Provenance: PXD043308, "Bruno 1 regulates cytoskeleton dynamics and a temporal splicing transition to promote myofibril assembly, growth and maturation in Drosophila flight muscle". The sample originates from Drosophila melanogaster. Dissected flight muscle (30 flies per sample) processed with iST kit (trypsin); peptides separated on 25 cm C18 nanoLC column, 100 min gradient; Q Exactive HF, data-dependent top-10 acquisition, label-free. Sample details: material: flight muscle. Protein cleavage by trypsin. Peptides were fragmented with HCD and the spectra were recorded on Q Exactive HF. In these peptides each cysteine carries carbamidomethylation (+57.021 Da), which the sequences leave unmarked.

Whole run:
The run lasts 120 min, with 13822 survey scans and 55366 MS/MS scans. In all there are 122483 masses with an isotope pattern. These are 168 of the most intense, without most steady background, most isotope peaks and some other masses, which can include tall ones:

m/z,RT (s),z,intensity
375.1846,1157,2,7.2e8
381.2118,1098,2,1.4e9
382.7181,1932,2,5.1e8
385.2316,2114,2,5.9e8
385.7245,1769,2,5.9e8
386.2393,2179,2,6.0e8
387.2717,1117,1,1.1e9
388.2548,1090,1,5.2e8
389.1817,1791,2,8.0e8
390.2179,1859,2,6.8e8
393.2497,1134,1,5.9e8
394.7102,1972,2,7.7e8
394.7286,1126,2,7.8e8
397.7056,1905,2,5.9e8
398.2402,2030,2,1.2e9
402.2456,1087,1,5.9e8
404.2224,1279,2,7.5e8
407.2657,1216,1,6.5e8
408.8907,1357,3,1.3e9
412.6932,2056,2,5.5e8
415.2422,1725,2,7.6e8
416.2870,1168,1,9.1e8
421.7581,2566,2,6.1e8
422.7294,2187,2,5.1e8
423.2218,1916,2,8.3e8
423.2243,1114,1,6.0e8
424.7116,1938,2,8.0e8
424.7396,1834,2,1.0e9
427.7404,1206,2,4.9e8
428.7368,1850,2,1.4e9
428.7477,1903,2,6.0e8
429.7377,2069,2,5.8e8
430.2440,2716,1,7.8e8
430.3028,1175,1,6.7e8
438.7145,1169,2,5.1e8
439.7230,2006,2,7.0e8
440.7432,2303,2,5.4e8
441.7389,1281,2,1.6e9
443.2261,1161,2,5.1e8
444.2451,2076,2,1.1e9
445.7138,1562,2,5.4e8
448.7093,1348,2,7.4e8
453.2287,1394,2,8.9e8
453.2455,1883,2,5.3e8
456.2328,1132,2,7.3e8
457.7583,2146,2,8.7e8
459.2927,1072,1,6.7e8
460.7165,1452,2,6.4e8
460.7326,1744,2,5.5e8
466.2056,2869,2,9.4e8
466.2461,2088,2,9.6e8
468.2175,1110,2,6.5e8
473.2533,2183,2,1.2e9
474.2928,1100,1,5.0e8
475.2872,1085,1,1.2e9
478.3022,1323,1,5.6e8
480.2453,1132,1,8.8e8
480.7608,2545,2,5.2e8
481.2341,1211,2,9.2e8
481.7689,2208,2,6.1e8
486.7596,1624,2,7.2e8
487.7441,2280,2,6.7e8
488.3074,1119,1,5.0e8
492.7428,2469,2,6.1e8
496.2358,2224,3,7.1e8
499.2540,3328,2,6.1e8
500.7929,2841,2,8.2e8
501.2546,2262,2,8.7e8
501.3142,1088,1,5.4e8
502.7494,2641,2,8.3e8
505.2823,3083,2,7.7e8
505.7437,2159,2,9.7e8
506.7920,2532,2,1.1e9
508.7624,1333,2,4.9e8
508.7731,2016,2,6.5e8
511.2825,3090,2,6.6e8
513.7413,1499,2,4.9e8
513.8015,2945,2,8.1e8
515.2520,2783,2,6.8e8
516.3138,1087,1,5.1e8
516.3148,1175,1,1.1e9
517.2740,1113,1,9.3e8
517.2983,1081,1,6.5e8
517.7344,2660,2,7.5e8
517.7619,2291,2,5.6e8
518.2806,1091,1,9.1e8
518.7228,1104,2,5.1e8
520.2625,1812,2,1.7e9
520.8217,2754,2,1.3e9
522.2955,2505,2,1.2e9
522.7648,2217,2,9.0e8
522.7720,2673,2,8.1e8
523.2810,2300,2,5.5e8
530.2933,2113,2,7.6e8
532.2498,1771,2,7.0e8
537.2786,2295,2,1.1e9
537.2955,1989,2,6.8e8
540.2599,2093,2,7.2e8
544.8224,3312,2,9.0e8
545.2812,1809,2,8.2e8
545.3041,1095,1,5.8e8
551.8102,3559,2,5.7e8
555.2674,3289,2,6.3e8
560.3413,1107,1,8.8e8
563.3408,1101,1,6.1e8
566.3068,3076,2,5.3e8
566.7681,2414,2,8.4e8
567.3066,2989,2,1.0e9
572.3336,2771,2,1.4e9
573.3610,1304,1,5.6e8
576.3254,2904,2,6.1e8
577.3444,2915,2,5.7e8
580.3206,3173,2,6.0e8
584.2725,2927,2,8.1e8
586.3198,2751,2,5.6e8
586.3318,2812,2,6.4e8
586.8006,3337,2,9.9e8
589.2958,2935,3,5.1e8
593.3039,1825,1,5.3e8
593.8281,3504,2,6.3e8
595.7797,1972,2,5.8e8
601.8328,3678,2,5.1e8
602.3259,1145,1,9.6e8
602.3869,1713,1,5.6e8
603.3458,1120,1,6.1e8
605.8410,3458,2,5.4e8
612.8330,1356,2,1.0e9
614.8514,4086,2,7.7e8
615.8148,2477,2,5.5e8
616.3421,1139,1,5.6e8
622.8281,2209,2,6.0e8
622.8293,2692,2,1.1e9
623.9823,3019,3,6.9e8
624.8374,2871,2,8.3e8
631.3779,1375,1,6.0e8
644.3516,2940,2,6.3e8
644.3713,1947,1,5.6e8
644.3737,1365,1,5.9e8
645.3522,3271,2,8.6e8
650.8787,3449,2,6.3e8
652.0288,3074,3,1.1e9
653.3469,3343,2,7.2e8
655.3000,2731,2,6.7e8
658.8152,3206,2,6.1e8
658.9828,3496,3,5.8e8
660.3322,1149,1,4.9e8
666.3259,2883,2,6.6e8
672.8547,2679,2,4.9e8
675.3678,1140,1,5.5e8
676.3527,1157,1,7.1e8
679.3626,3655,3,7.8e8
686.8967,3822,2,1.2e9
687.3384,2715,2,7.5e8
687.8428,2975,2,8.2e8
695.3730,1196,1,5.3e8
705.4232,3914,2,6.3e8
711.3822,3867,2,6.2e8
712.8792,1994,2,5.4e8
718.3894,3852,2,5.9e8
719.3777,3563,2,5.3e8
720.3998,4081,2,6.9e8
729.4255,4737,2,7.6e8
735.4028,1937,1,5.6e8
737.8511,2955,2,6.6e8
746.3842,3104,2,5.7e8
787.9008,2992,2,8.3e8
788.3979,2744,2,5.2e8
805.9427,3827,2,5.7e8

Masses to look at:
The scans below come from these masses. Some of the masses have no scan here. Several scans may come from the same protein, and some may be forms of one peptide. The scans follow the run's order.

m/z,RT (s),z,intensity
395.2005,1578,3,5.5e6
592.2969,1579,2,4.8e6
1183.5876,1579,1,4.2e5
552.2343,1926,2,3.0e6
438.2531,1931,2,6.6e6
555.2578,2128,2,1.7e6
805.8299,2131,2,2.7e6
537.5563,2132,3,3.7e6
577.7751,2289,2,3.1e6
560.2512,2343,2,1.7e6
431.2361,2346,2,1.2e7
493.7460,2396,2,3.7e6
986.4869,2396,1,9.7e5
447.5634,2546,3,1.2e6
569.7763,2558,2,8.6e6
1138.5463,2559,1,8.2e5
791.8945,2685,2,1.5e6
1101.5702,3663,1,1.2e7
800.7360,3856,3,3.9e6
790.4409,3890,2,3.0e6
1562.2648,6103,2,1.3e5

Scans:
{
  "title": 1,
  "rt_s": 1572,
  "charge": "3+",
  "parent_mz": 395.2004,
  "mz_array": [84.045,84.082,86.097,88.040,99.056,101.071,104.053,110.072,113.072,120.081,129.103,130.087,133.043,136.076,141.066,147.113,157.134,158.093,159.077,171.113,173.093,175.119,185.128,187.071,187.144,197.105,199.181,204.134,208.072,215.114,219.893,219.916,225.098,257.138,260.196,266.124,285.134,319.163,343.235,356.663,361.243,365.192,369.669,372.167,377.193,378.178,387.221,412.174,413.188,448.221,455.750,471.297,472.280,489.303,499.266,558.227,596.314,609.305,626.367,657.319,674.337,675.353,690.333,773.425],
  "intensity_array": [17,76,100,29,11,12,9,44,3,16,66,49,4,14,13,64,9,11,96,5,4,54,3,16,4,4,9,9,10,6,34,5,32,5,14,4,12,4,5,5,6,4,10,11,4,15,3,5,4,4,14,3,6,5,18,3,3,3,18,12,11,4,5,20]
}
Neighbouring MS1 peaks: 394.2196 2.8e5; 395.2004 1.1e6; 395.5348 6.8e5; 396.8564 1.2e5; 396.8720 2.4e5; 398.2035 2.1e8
Fragment annotation: 84.045 is imm Q-17; 84.082 is imm K-17; 86.097 is imm L/I; 88.040 is a1; 101.071 is imm Q; 110.072 is imm H; 120.081 is imm F; 129.103 is y1-18; 130.087 is y1-17; 147.113 is y1; 159.077 is a2; 187.071 is b2; 197.105 is internal SH-28; 225.098 is internal SH; 257.138 is internal HF-28; 260.196 is y2; 266.124 is internal HQ; 285.134 is internal HF; 343.235 is y3-18; 361.243 is y3; 372.167 is internal SHF; 387.221 is y6^2; 412.174 is b7^2; 455.750 is y7^2; 471.297 is y4-18; 472.280 is y4-17; 489.303 is y4; 499.266 is y8^2; 558.227 is b5; 626.367 is y5; 773.425 is y6
Assignment: DASHFHQTLK
Assignment confidence: 99%

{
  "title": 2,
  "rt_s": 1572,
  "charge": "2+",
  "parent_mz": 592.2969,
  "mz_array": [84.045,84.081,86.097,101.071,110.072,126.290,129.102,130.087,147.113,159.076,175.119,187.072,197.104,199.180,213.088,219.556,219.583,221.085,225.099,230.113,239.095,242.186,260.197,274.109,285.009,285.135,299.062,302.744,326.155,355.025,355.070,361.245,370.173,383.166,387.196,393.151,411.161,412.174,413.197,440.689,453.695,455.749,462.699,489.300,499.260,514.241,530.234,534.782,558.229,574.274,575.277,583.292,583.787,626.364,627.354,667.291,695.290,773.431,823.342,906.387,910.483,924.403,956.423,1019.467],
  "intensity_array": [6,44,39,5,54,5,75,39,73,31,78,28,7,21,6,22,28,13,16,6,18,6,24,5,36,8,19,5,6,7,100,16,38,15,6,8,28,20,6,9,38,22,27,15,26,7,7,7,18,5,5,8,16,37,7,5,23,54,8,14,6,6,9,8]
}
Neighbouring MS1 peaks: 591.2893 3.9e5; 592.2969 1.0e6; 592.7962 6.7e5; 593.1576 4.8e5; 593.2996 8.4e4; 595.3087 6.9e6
The same neutral mass as scan 1, in a different charge state and at about the same time. Shared peaks include scan 1's y1, y2, y3, y4, y5, y6, y7^2 and y8^2.
Fragment annotation: 84.045 is imm Q-17; 84.081 is imm K-17; 86.097 is imm L/I; 101.071 is imm Q; 110.072 is imm H; 129.102 is y1-18; 130.087 is y1-17; 147.113 is y1; 159.076 is a2; 187.072 is b2; 197.104 is internal SH-28; 225.099 is internal SH; 230.113 is internal QT; 242.186 is y2-18; 260.197 is y2; 285.135 is internal HF; 361.245 is y3; 383.166 is a4; 393.151 is b4-18; 411.161 is b4; 412.174 is b7^2; 453.695 is b8-18^2; 455.749 is y7^2; 462.699 is b8^2; 489.300 is y4; 499.260 is y8^2; 514.241 is internal FHQT; 530.234 is a5; 534.782 is y9^2; 558.229 is b5; 583.292 is prec-18^2; 583.787 is prec-17^2; 626.364 is y5; 667.291 is a6; 695.290 is b6; 773.431 is y6; 823.342 is b7; 906.387 is b8-18; 910.483 is y7; 924.403 is b8; 1019.467 is b9-18
Assignment: DASHFHQTLK
Assignment confidence: 99%

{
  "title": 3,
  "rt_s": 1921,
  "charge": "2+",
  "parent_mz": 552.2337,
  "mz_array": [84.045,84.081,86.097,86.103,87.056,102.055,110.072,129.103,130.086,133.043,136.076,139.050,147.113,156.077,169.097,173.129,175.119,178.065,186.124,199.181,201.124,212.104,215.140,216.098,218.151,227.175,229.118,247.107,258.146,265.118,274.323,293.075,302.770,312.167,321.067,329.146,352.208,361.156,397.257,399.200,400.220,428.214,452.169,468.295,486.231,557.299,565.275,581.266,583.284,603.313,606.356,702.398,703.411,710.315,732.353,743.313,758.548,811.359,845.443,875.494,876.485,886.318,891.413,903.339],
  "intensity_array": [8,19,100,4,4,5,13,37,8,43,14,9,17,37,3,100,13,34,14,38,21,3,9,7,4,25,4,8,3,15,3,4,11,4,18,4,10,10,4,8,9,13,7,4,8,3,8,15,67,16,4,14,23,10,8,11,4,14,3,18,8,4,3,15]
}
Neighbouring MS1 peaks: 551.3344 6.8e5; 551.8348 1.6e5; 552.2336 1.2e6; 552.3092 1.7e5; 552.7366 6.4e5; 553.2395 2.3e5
Fragment annotation: 84.045 is imm E-18; 87.056 is imm N; 102.055 is a1; 136.076 is imm Y; 175.119 is y1; 265.118 is a2; 581.266 is y4; 710.315 is y5; 811.359 is y6
Assignment: EYTEENYR
Assignment confidence: 60%
Close rivals: none of these (40%)

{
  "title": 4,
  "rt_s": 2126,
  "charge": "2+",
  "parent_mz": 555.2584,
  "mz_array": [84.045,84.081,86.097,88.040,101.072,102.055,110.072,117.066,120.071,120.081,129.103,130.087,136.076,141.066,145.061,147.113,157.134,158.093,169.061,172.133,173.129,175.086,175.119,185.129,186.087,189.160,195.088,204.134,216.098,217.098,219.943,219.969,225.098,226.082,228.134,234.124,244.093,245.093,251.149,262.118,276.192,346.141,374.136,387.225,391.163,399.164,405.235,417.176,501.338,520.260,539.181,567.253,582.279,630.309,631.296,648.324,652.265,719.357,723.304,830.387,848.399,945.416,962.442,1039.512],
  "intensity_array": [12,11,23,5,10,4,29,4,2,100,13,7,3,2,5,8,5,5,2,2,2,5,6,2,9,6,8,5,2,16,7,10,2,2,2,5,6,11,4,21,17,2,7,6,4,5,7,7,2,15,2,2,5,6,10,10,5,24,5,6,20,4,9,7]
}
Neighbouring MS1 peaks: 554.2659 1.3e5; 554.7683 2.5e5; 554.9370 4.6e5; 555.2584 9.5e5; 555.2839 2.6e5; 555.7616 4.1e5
Fragment annotation: 84.045 is imm E-18; 84.081 is imm K-17; 86.097 is imm L/I; 88.040 is imm D; 101.072 is imm Q; 102.055 is imm E; 120.081 is imm F; 129.103 is y1-18; 130.087 is y1-17; 147.113 is y1; 216.098 is internal NE-28; 226.082 is internal NE-18; 234.124 is a2; 244.093 is internal NE; 245.093 is b2-17; 262.118 is b2; 374.136 is b3-17; 391.163 is b3; 719.357 is y6; 830.387 is y7-18; 848.399 is y7; 945.416 is y8-17; 962.442 is y8
Assignment: FNEITQDDK
Assignment confidence: 75%
Close rivals: none of these (25%)

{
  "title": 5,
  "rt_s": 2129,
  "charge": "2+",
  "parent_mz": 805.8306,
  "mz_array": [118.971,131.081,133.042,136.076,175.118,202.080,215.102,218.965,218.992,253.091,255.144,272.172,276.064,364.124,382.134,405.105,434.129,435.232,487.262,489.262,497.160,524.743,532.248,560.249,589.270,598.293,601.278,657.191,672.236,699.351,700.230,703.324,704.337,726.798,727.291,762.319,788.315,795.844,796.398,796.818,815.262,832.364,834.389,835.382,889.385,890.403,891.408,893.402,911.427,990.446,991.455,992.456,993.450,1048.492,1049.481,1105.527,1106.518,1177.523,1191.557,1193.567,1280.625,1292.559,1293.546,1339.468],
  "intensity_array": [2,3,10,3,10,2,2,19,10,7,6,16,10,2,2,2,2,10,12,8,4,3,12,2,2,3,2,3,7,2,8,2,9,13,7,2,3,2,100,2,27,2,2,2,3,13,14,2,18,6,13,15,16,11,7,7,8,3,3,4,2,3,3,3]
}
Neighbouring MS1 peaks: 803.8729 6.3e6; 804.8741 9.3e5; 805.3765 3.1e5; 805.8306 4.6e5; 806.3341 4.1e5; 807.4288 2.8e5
Fragment annotation: 131.081 is a2; 133.042 is imm C(cam); 136.076 is imm Y; 175.118 is y1; 253.091 is internal HD; 255.144 is y2-17; 272.172 is y2; 276.064 is internal CD; 364.124 is internal DEH-18; 382.134 is internal DEH; 405.105 is internal CDE; 434.129 is b4; 435.232 is y3; 497.160 is internal DEHD; 524.743 is y8^2; 589.270 is y9^2; 598.293 is y4; 672.236 is a6; 699.351 is y5; 700.230 is b6; 726.798 is y11^2; 762.319 is y12^2; 796.398 is y6; 796.818 is prec-18^2; 815.262 is b7; 893.402 is y7-18; 911.427 is y7; 1048.492 is y8; 1177.523 is y9; 1292.559 is y10; 1339.468 is b11
Assignment: SACDEHDPTYYPR
Assignment confidence: 99%

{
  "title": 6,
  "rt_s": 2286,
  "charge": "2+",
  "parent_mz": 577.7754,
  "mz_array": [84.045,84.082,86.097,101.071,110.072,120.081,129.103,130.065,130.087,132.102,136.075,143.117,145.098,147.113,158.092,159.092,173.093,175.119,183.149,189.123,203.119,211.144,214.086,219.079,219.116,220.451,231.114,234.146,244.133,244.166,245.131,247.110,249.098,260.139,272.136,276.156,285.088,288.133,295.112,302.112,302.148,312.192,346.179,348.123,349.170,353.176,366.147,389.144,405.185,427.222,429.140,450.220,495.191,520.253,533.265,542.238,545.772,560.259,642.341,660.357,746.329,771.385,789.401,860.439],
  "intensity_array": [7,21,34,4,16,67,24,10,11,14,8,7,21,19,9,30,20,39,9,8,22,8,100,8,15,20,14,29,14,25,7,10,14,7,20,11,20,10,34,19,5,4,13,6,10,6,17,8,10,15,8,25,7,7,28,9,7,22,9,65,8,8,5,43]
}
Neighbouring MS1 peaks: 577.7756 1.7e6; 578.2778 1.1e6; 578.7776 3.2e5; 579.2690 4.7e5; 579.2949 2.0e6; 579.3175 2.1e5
Fragment annotation: 84.045 is imm E-18; 84.082 is imm K-17; 86.097 is imm L/I; 120.081 is imm F; 129.103 is y1-18; 130.087 is y1-17; 147.113 is y1; 231.114 is b2-64; 234.146 is y2; 295.112 is b2; 302.148 is b3-64; 312.192 is internal PIT; 348.123 is internal M[+15.9949]AE; 349.170 is y3; 366.147 is b3; 427.222 is internal PITD; 450.220 is y4; 495.191 is b4; 545.772 is prec-64^2; 642.341 is y6-18; 660.357 is y6; 771.385 is y7-18; 789.401 is y7; 860.439 is y8
Assignment: FM[+15.9949]AEPITDSK
Assignment confidence: 99%

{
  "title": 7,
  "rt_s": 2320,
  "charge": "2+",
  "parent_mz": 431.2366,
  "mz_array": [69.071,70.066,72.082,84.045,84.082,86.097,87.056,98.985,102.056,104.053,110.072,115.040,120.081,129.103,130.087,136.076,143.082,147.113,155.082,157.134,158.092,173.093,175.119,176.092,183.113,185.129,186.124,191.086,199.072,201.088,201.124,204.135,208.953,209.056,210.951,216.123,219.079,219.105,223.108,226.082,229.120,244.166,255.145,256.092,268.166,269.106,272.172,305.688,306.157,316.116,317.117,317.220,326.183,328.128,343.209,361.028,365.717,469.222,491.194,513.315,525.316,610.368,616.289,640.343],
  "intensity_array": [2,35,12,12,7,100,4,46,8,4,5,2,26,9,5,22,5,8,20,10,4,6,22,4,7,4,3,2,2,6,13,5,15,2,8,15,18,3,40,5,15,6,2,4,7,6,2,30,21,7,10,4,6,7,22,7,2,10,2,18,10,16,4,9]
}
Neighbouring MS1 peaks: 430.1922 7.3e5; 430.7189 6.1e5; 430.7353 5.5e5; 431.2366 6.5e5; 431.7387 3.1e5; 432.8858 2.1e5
Fragment annotation: 84.082 is imm K-17; 86.097 is imm L/I; 104.053 is imm M; 110.072 is imm H; 129.103 is y1-18; 130.087 is y1-17; 136.076 is imm Y; 147.113 is y1; 186.124 is y2-18; 204.135 is y2; 269.106 is b2; 317.220 is y3; 365.717 is y6^2
Assignment: MHLYLGK
Assignment confidence: 70%
Close rivals: SYPGIPAR at M+1 (10%); none of these (20%)
Different peptides fit this precursor.

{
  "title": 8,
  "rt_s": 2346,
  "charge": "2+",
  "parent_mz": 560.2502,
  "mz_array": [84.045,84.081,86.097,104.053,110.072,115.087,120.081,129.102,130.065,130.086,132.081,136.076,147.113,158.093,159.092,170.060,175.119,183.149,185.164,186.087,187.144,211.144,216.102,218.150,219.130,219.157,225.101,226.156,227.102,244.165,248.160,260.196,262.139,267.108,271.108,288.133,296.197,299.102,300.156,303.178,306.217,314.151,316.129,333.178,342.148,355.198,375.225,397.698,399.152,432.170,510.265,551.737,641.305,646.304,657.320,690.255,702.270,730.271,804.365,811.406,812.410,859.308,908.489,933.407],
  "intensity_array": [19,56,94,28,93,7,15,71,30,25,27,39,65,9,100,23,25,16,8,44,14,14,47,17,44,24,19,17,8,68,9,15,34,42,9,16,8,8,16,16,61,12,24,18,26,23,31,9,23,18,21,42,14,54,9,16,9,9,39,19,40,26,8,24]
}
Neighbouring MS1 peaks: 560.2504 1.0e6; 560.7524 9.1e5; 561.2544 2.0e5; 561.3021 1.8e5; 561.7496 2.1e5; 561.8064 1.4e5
Fragment annotation: 84.045 is imm E-18; 84.081 is imm K-17; 104.053 is imm M; 110.072 is imm H; 129.102 is y1-18; 130.086 is y1-17; 136.076 is imm Y; 147.113 is y1; 159.092 is imm W; 226.156 is y2-18; 244.165 is y2; 288.133 is a2; 316.129 is b2; 355.198 is y3-18; 432.170 is internal YMH; 510.265 is y4; 551.737 is prec-17^2; 641.305 is y5; 804.365 is y6; 933.407 is y7
Assignment: WEYMHEPK
Assignment confidence: 99%

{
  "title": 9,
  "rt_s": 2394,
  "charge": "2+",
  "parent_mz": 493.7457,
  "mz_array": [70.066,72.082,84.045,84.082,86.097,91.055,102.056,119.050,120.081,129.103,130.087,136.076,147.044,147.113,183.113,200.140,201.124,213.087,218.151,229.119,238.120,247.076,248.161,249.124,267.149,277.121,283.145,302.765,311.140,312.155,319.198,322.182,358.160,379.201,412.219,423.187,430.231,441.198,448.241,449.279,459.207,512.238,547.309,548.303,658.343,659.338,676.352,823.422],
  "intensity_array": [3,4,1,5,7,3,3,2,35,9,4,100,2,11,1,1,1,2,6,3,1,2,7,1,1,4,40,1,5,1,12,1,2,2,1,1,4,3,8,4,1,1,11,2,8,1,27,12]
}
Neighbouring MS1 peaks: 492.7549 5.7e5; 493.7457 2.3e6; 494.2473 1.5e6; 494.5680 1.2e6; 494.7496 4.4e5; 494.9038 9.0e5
Fragment annotation: 72.082 is imm V; 84.045 is imm E-18; 84.082 is imm K-17; 102.056 is imm E; 120.081 is imm F; 129.103 is y1-18; 130.087 is y1-17; 136.076 is imm Y; 147.113 is y1; 200.140 is y2-18; 201.124 is y2-17; 218.151 is y2; 229.119 is internal EV; 249.124 is internal FE-28; 277.121 is internal FE; 283.145 is a2; 311.140 is b2; 319.198 is y3; 358.160 is internal EVE; 412.219 is y7^2; 430.231 is y4-18; 448.241 is y4; 459.207 is internal EVET; 547.309 is y5; 658.343 is y6-18; 676.352 is y6; 823.422 is y7
Assignment: YFEVETAK
Assignment confidence: 99%

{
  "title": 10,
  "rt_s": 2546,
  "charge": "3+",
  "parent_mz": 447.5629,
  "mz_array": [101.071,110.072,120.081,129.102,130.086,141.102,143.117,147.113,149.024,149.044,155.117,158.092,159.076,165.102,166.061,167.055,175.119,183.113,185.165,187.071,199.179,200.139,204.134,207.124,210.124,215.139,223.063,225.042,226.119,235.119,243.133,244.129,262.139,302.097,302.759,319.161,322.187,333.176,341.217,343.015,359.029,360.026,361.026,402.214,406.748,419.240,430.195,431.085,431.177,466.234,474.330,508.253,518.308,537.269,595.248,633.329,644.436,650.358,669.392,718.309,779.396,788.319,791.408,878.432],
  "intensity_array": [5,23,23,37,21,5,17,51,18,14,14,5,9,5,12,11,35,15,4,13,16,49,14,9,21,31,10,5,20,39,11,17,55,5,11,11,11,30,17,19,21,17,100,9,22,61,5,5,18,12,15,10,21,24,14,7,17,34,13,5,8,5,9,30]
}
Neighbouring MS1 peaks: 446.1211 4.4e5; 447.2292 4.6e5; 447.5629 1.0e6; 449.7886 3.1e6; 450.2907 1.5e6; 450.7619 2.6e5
Fragment annotation: 110.072 is imm H; 120.081 is imm F; 158.092 is y1-17; 175.119 is y1; 200.139 is a2; 210.124 is y3^2; 322.187 is y2; 402.214 is y3-17; 419.240 is y3; 508.253 is y9^2; 518.308 is y4; 595.248 is internal PHSSAD; 633.329 is y5; 791.408 is y7; 878.432 is y8
Assignment: NLPHSSADVPFR at M+1
Assignment confidence: 95%

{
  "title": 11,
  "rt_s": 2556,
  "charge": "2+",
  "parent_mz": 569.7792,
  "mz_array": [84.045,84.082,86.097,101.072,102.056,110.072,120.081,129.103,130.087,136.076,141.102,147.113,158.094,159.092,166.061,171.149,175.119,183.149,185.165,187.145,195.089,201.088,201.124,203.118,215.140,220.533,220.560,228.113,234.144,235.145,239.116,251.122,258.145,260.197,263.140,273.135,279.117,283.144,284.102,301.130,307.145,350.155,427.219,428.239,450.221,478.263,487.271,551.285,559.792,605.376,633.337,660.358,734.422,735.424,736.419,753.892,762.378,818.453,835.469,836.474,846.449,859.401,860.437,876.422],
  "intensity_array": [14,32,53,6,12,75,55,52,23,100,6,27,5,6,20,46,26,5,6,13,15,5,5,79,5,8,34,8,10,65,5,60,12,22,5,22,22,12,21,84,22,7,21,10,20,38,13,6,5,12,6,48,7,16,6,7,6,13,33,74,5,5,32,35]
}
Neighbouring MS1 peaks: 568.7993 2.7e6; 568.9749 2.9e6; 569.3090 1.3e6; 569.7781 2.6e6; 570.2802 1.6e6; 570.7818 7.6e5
Compared with scan 6, the neutral mass is about 15.99 Da lighter. The peaks in common include scan 6's y1, y2, y4, y6 and y8. Moved by the same mass: scan 6's b2 to 279.117, b3 to 350.155.
Fragment annotation: 84.045 is imm E-18; 84.082 is imm K-17; 86.097 is imm L/I; 102.056 is imm E; 120.081 is imm F; 129.103 is y1-18; 130.087 is y1-17; 147.113 is y1; 234.144 is y2; 251.122 is a2; 279.117 is b2; 350.155 is b3; 427.219 is internal PITD; 450.221 is y4; 660.358 is y6; 860.437 is y8
Assignment: FMAEPITDSK
Assignment confidence: 99%

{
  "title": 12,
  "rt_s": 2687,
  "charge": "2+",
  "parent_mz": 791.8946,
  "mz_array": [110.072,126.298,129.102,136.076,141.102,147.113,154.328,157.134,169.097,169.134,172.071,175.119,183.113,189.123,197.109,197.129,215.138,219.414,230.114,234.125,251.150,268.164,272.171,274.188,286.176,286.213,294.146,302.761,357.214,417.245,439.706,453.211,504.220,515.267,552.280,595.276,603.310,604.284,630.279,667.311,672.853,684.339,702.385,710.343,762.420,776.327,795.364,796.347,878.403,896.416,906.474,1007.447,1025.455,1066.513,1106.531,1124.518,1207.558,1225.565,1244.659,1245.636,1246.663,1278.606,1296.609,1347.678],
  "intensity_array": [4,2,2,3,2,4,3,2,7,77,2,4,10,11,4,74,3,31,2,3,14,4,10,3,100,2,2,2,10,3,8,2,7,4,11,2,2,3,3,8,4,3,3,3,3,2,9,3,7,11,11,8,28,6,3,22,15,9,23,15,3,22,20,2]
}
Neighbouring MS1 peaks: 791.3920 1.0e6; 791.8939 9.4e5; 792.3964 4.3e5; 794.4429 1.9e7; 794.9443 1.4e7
Fragment annotation: 110.072 is imm H; 141.102 is internal AP-28; 169.097 is internal AP; 169.134 is internal PV-28; 189.123 is y2; 197.129 is internal PV; 230.114 is internal QT; 251.150 is b2; 268.164 is y3-18; 286.176 is y3; 357.214 is y4; 439.706 is b8-18^2; 453.211 is b4; 504.220 is b9-18^2; 552.280 is b5; 604.284 is b11-18^2; 667.311 is b6; 795.364 is b7; 878.403 is b8-18; 896.416 is b8; 1007.447 is b9-18; 1025.455 is b9; 1124.518 is b10; 1207.558 is b11-18; 1225.565 is b11; 1278.606 is b12-18; 1296.609 is b12
Assignment: LHSDVDQTEVTAPVA at M+1
Assignment confidence: 99%

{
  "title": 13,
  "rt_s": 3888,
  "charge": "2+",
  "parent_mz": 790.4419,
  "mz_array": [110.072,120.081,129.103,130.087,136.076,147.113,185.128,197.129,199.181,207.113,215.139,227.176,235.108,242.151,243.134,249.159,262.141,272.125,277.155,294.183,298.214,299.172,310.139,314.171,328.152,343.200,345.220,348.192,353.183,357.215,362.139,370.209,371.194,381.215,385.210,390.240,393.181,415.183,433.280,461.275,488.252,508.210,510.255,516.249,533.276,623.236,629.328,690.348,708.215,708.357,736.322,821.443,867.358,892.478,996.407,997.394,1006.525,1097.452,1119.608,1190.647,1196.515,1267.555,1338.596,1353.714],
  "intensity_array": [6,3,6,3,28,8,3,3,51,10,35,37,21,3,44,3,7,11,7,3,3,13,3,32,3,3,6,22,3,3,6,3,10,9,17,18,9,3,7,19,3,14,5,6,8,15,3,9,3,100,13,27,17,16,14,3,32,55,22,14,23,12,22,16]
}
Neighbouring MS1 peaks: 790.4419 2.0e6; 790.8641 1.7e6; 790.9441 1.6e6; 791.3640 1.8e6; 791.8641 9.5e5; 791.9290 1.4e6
Fragment annotation: 120.081 is imm F; 129.103 is y1-18; 130.087 is y1-17; 136.076 is imm Y; 147.113 is y1; 185.128 is internal AL; 199.181 is a2; 207.113 is internal YA-28; 227.176 is b2; 235.108 is internal YA; 277.155 is y2-17; 294.183 is y2; 299.172 is internal ALN; 310.139 is internal PTE-18; 328.152 is internal PTE; 348.192 is internal IYA; 370.209 is internal ALNA; 381.215 is y3; 390.240 is b3; 415.183 is internal PTES; 433.280 is a4; 461.275 is b4; 510.255 is y4; 690.348 is y6-18; 708.357 is y6; 821.443 is y7; 892.478 is y8; 1006.525 is y9; 1119.608 is y10; 1190.647 is y11; 1353.714 is y12
Assignment: IIYALNALPTESFK
Assignment confidence: 99%
Probably mixed in: IEAAVTEMIDDMDK [z=2] - 243.134 is b2; 262.141 is y2; 314.171 is b3; 385.210 is b4; 393.181 is y3; 508.210 is y4; 623.236 is y5; 736.322 is y6; 867.358 is y7; 996.407 is y8; 1097.452 is y9; 1196.515 is y10; 1267.555 is y11; 1338.596 is y12

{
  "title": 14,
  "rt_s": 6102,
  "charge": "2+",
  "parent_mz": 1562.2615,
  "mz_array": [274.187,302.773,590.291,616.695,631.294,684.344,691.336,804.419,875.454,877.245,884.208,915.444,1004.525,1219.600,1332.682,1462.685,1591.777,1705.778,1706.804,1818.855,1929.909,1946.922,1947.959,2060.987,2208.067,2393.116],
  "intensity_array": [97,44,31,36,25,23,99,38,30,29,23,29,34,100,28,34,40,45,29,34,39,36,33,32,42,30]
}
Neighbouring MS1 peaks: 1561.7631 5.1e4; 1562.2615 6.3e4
Fragment annotation: 274.187 is y2; 590.291 is y5; 631.294 is b6; 691.336 is y6; 804.419 is y7; 875.454 is y8; 915.444 is b9; 1219.600 is y11; 1332.682 is y12; 1705.778 is y15; 1818.855 is y16; 1929.909 is y17-18; 2060.987 is y18; 2208.067 is y19; 2393.116 is y21
Assignment: DVSSELVNAFLQ[+0.9840]LDEEISQEALTSNDVR at M+1
Assignment confidence: 50%
Close rivals: DVSSELVNAFLQLDEEISQEALTSNDVR at M+2 (35%); none of these (15%)
A deamidated peptide is hard to tell from a heavier isotope of the unmodified one.

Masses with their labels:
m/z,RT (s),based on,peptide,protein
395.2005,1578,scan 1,DASHFHQTLK,Coprox
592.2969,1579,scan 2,DASHFHQTLK,Coprox
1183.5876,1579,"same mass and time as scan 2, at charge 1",DASHFHQTLK,Coprox
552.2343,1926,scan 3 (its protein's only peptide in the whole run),EYTEENYR (uncertain),"Gk2, if the peptide is right (rests on one peptide)"
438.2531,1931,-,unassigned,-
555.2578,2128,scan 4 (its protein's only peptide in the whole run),FNEITQDDK (uncertain),"MIP04423p (C3KGM2), if the peptide is right (rests on one peptide)"
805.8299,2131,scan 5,SACDEHDPTYYPR,Coprox
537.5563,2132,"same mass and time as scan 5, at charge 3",SACDEHDPTYYPR,Coprox
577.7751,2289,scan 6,FM[+15.9949]AEPITDSK,Coprox
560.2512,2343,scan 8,WEYMHEPK,Coprox
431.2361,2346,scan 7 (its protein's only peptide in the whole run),MHLYLGK (uncertain),"Acc, if the peptide is right (rests on one peptide)"
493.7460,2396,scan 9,YFEVETAK,Coprox
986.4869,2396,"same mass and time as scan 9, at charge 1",YFEVETAK,Coprox
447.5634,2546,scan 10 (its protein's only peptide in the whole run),NLPHSSADVPFR at M+1,Gk2 (rests on one peptide)
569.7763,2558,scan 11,FMAEPITDSK,Coprox
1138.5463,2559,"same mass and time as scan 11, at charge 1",FMAEPITDSK,Coprox
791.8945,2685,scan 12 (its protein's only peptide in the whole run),LHSDVDQTEVTAPVA at M+1,Pdp (rests on one peptide)
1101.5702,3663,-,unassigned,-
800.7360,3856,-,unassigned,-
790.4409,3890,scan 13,IIYALNALPTESFK,Ccdc58
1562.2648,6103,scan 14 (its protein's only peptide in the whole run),DVSSELVNAFLQ[+0.9840]LDEEISQEALTSNDVR at M+1 (uncertain),Pdp (rests on one peptide)

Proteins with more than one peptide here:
- Scans 1, 2, 5, 6, 8, 9 and 11: 5 peptides of Oxygen-dependent coproporphyrinogen-III oxidase (Coprox, Q9V3D2). These scans cover residues 67-76, 200-207, 229-251 and 364-371 of its 390 residues.
- Scans 12 and 14: 2 peptides of GM14286p (Pdp, Q9W3Q1). These scans cover residues 171-198 and 461-475 of its 475 residues.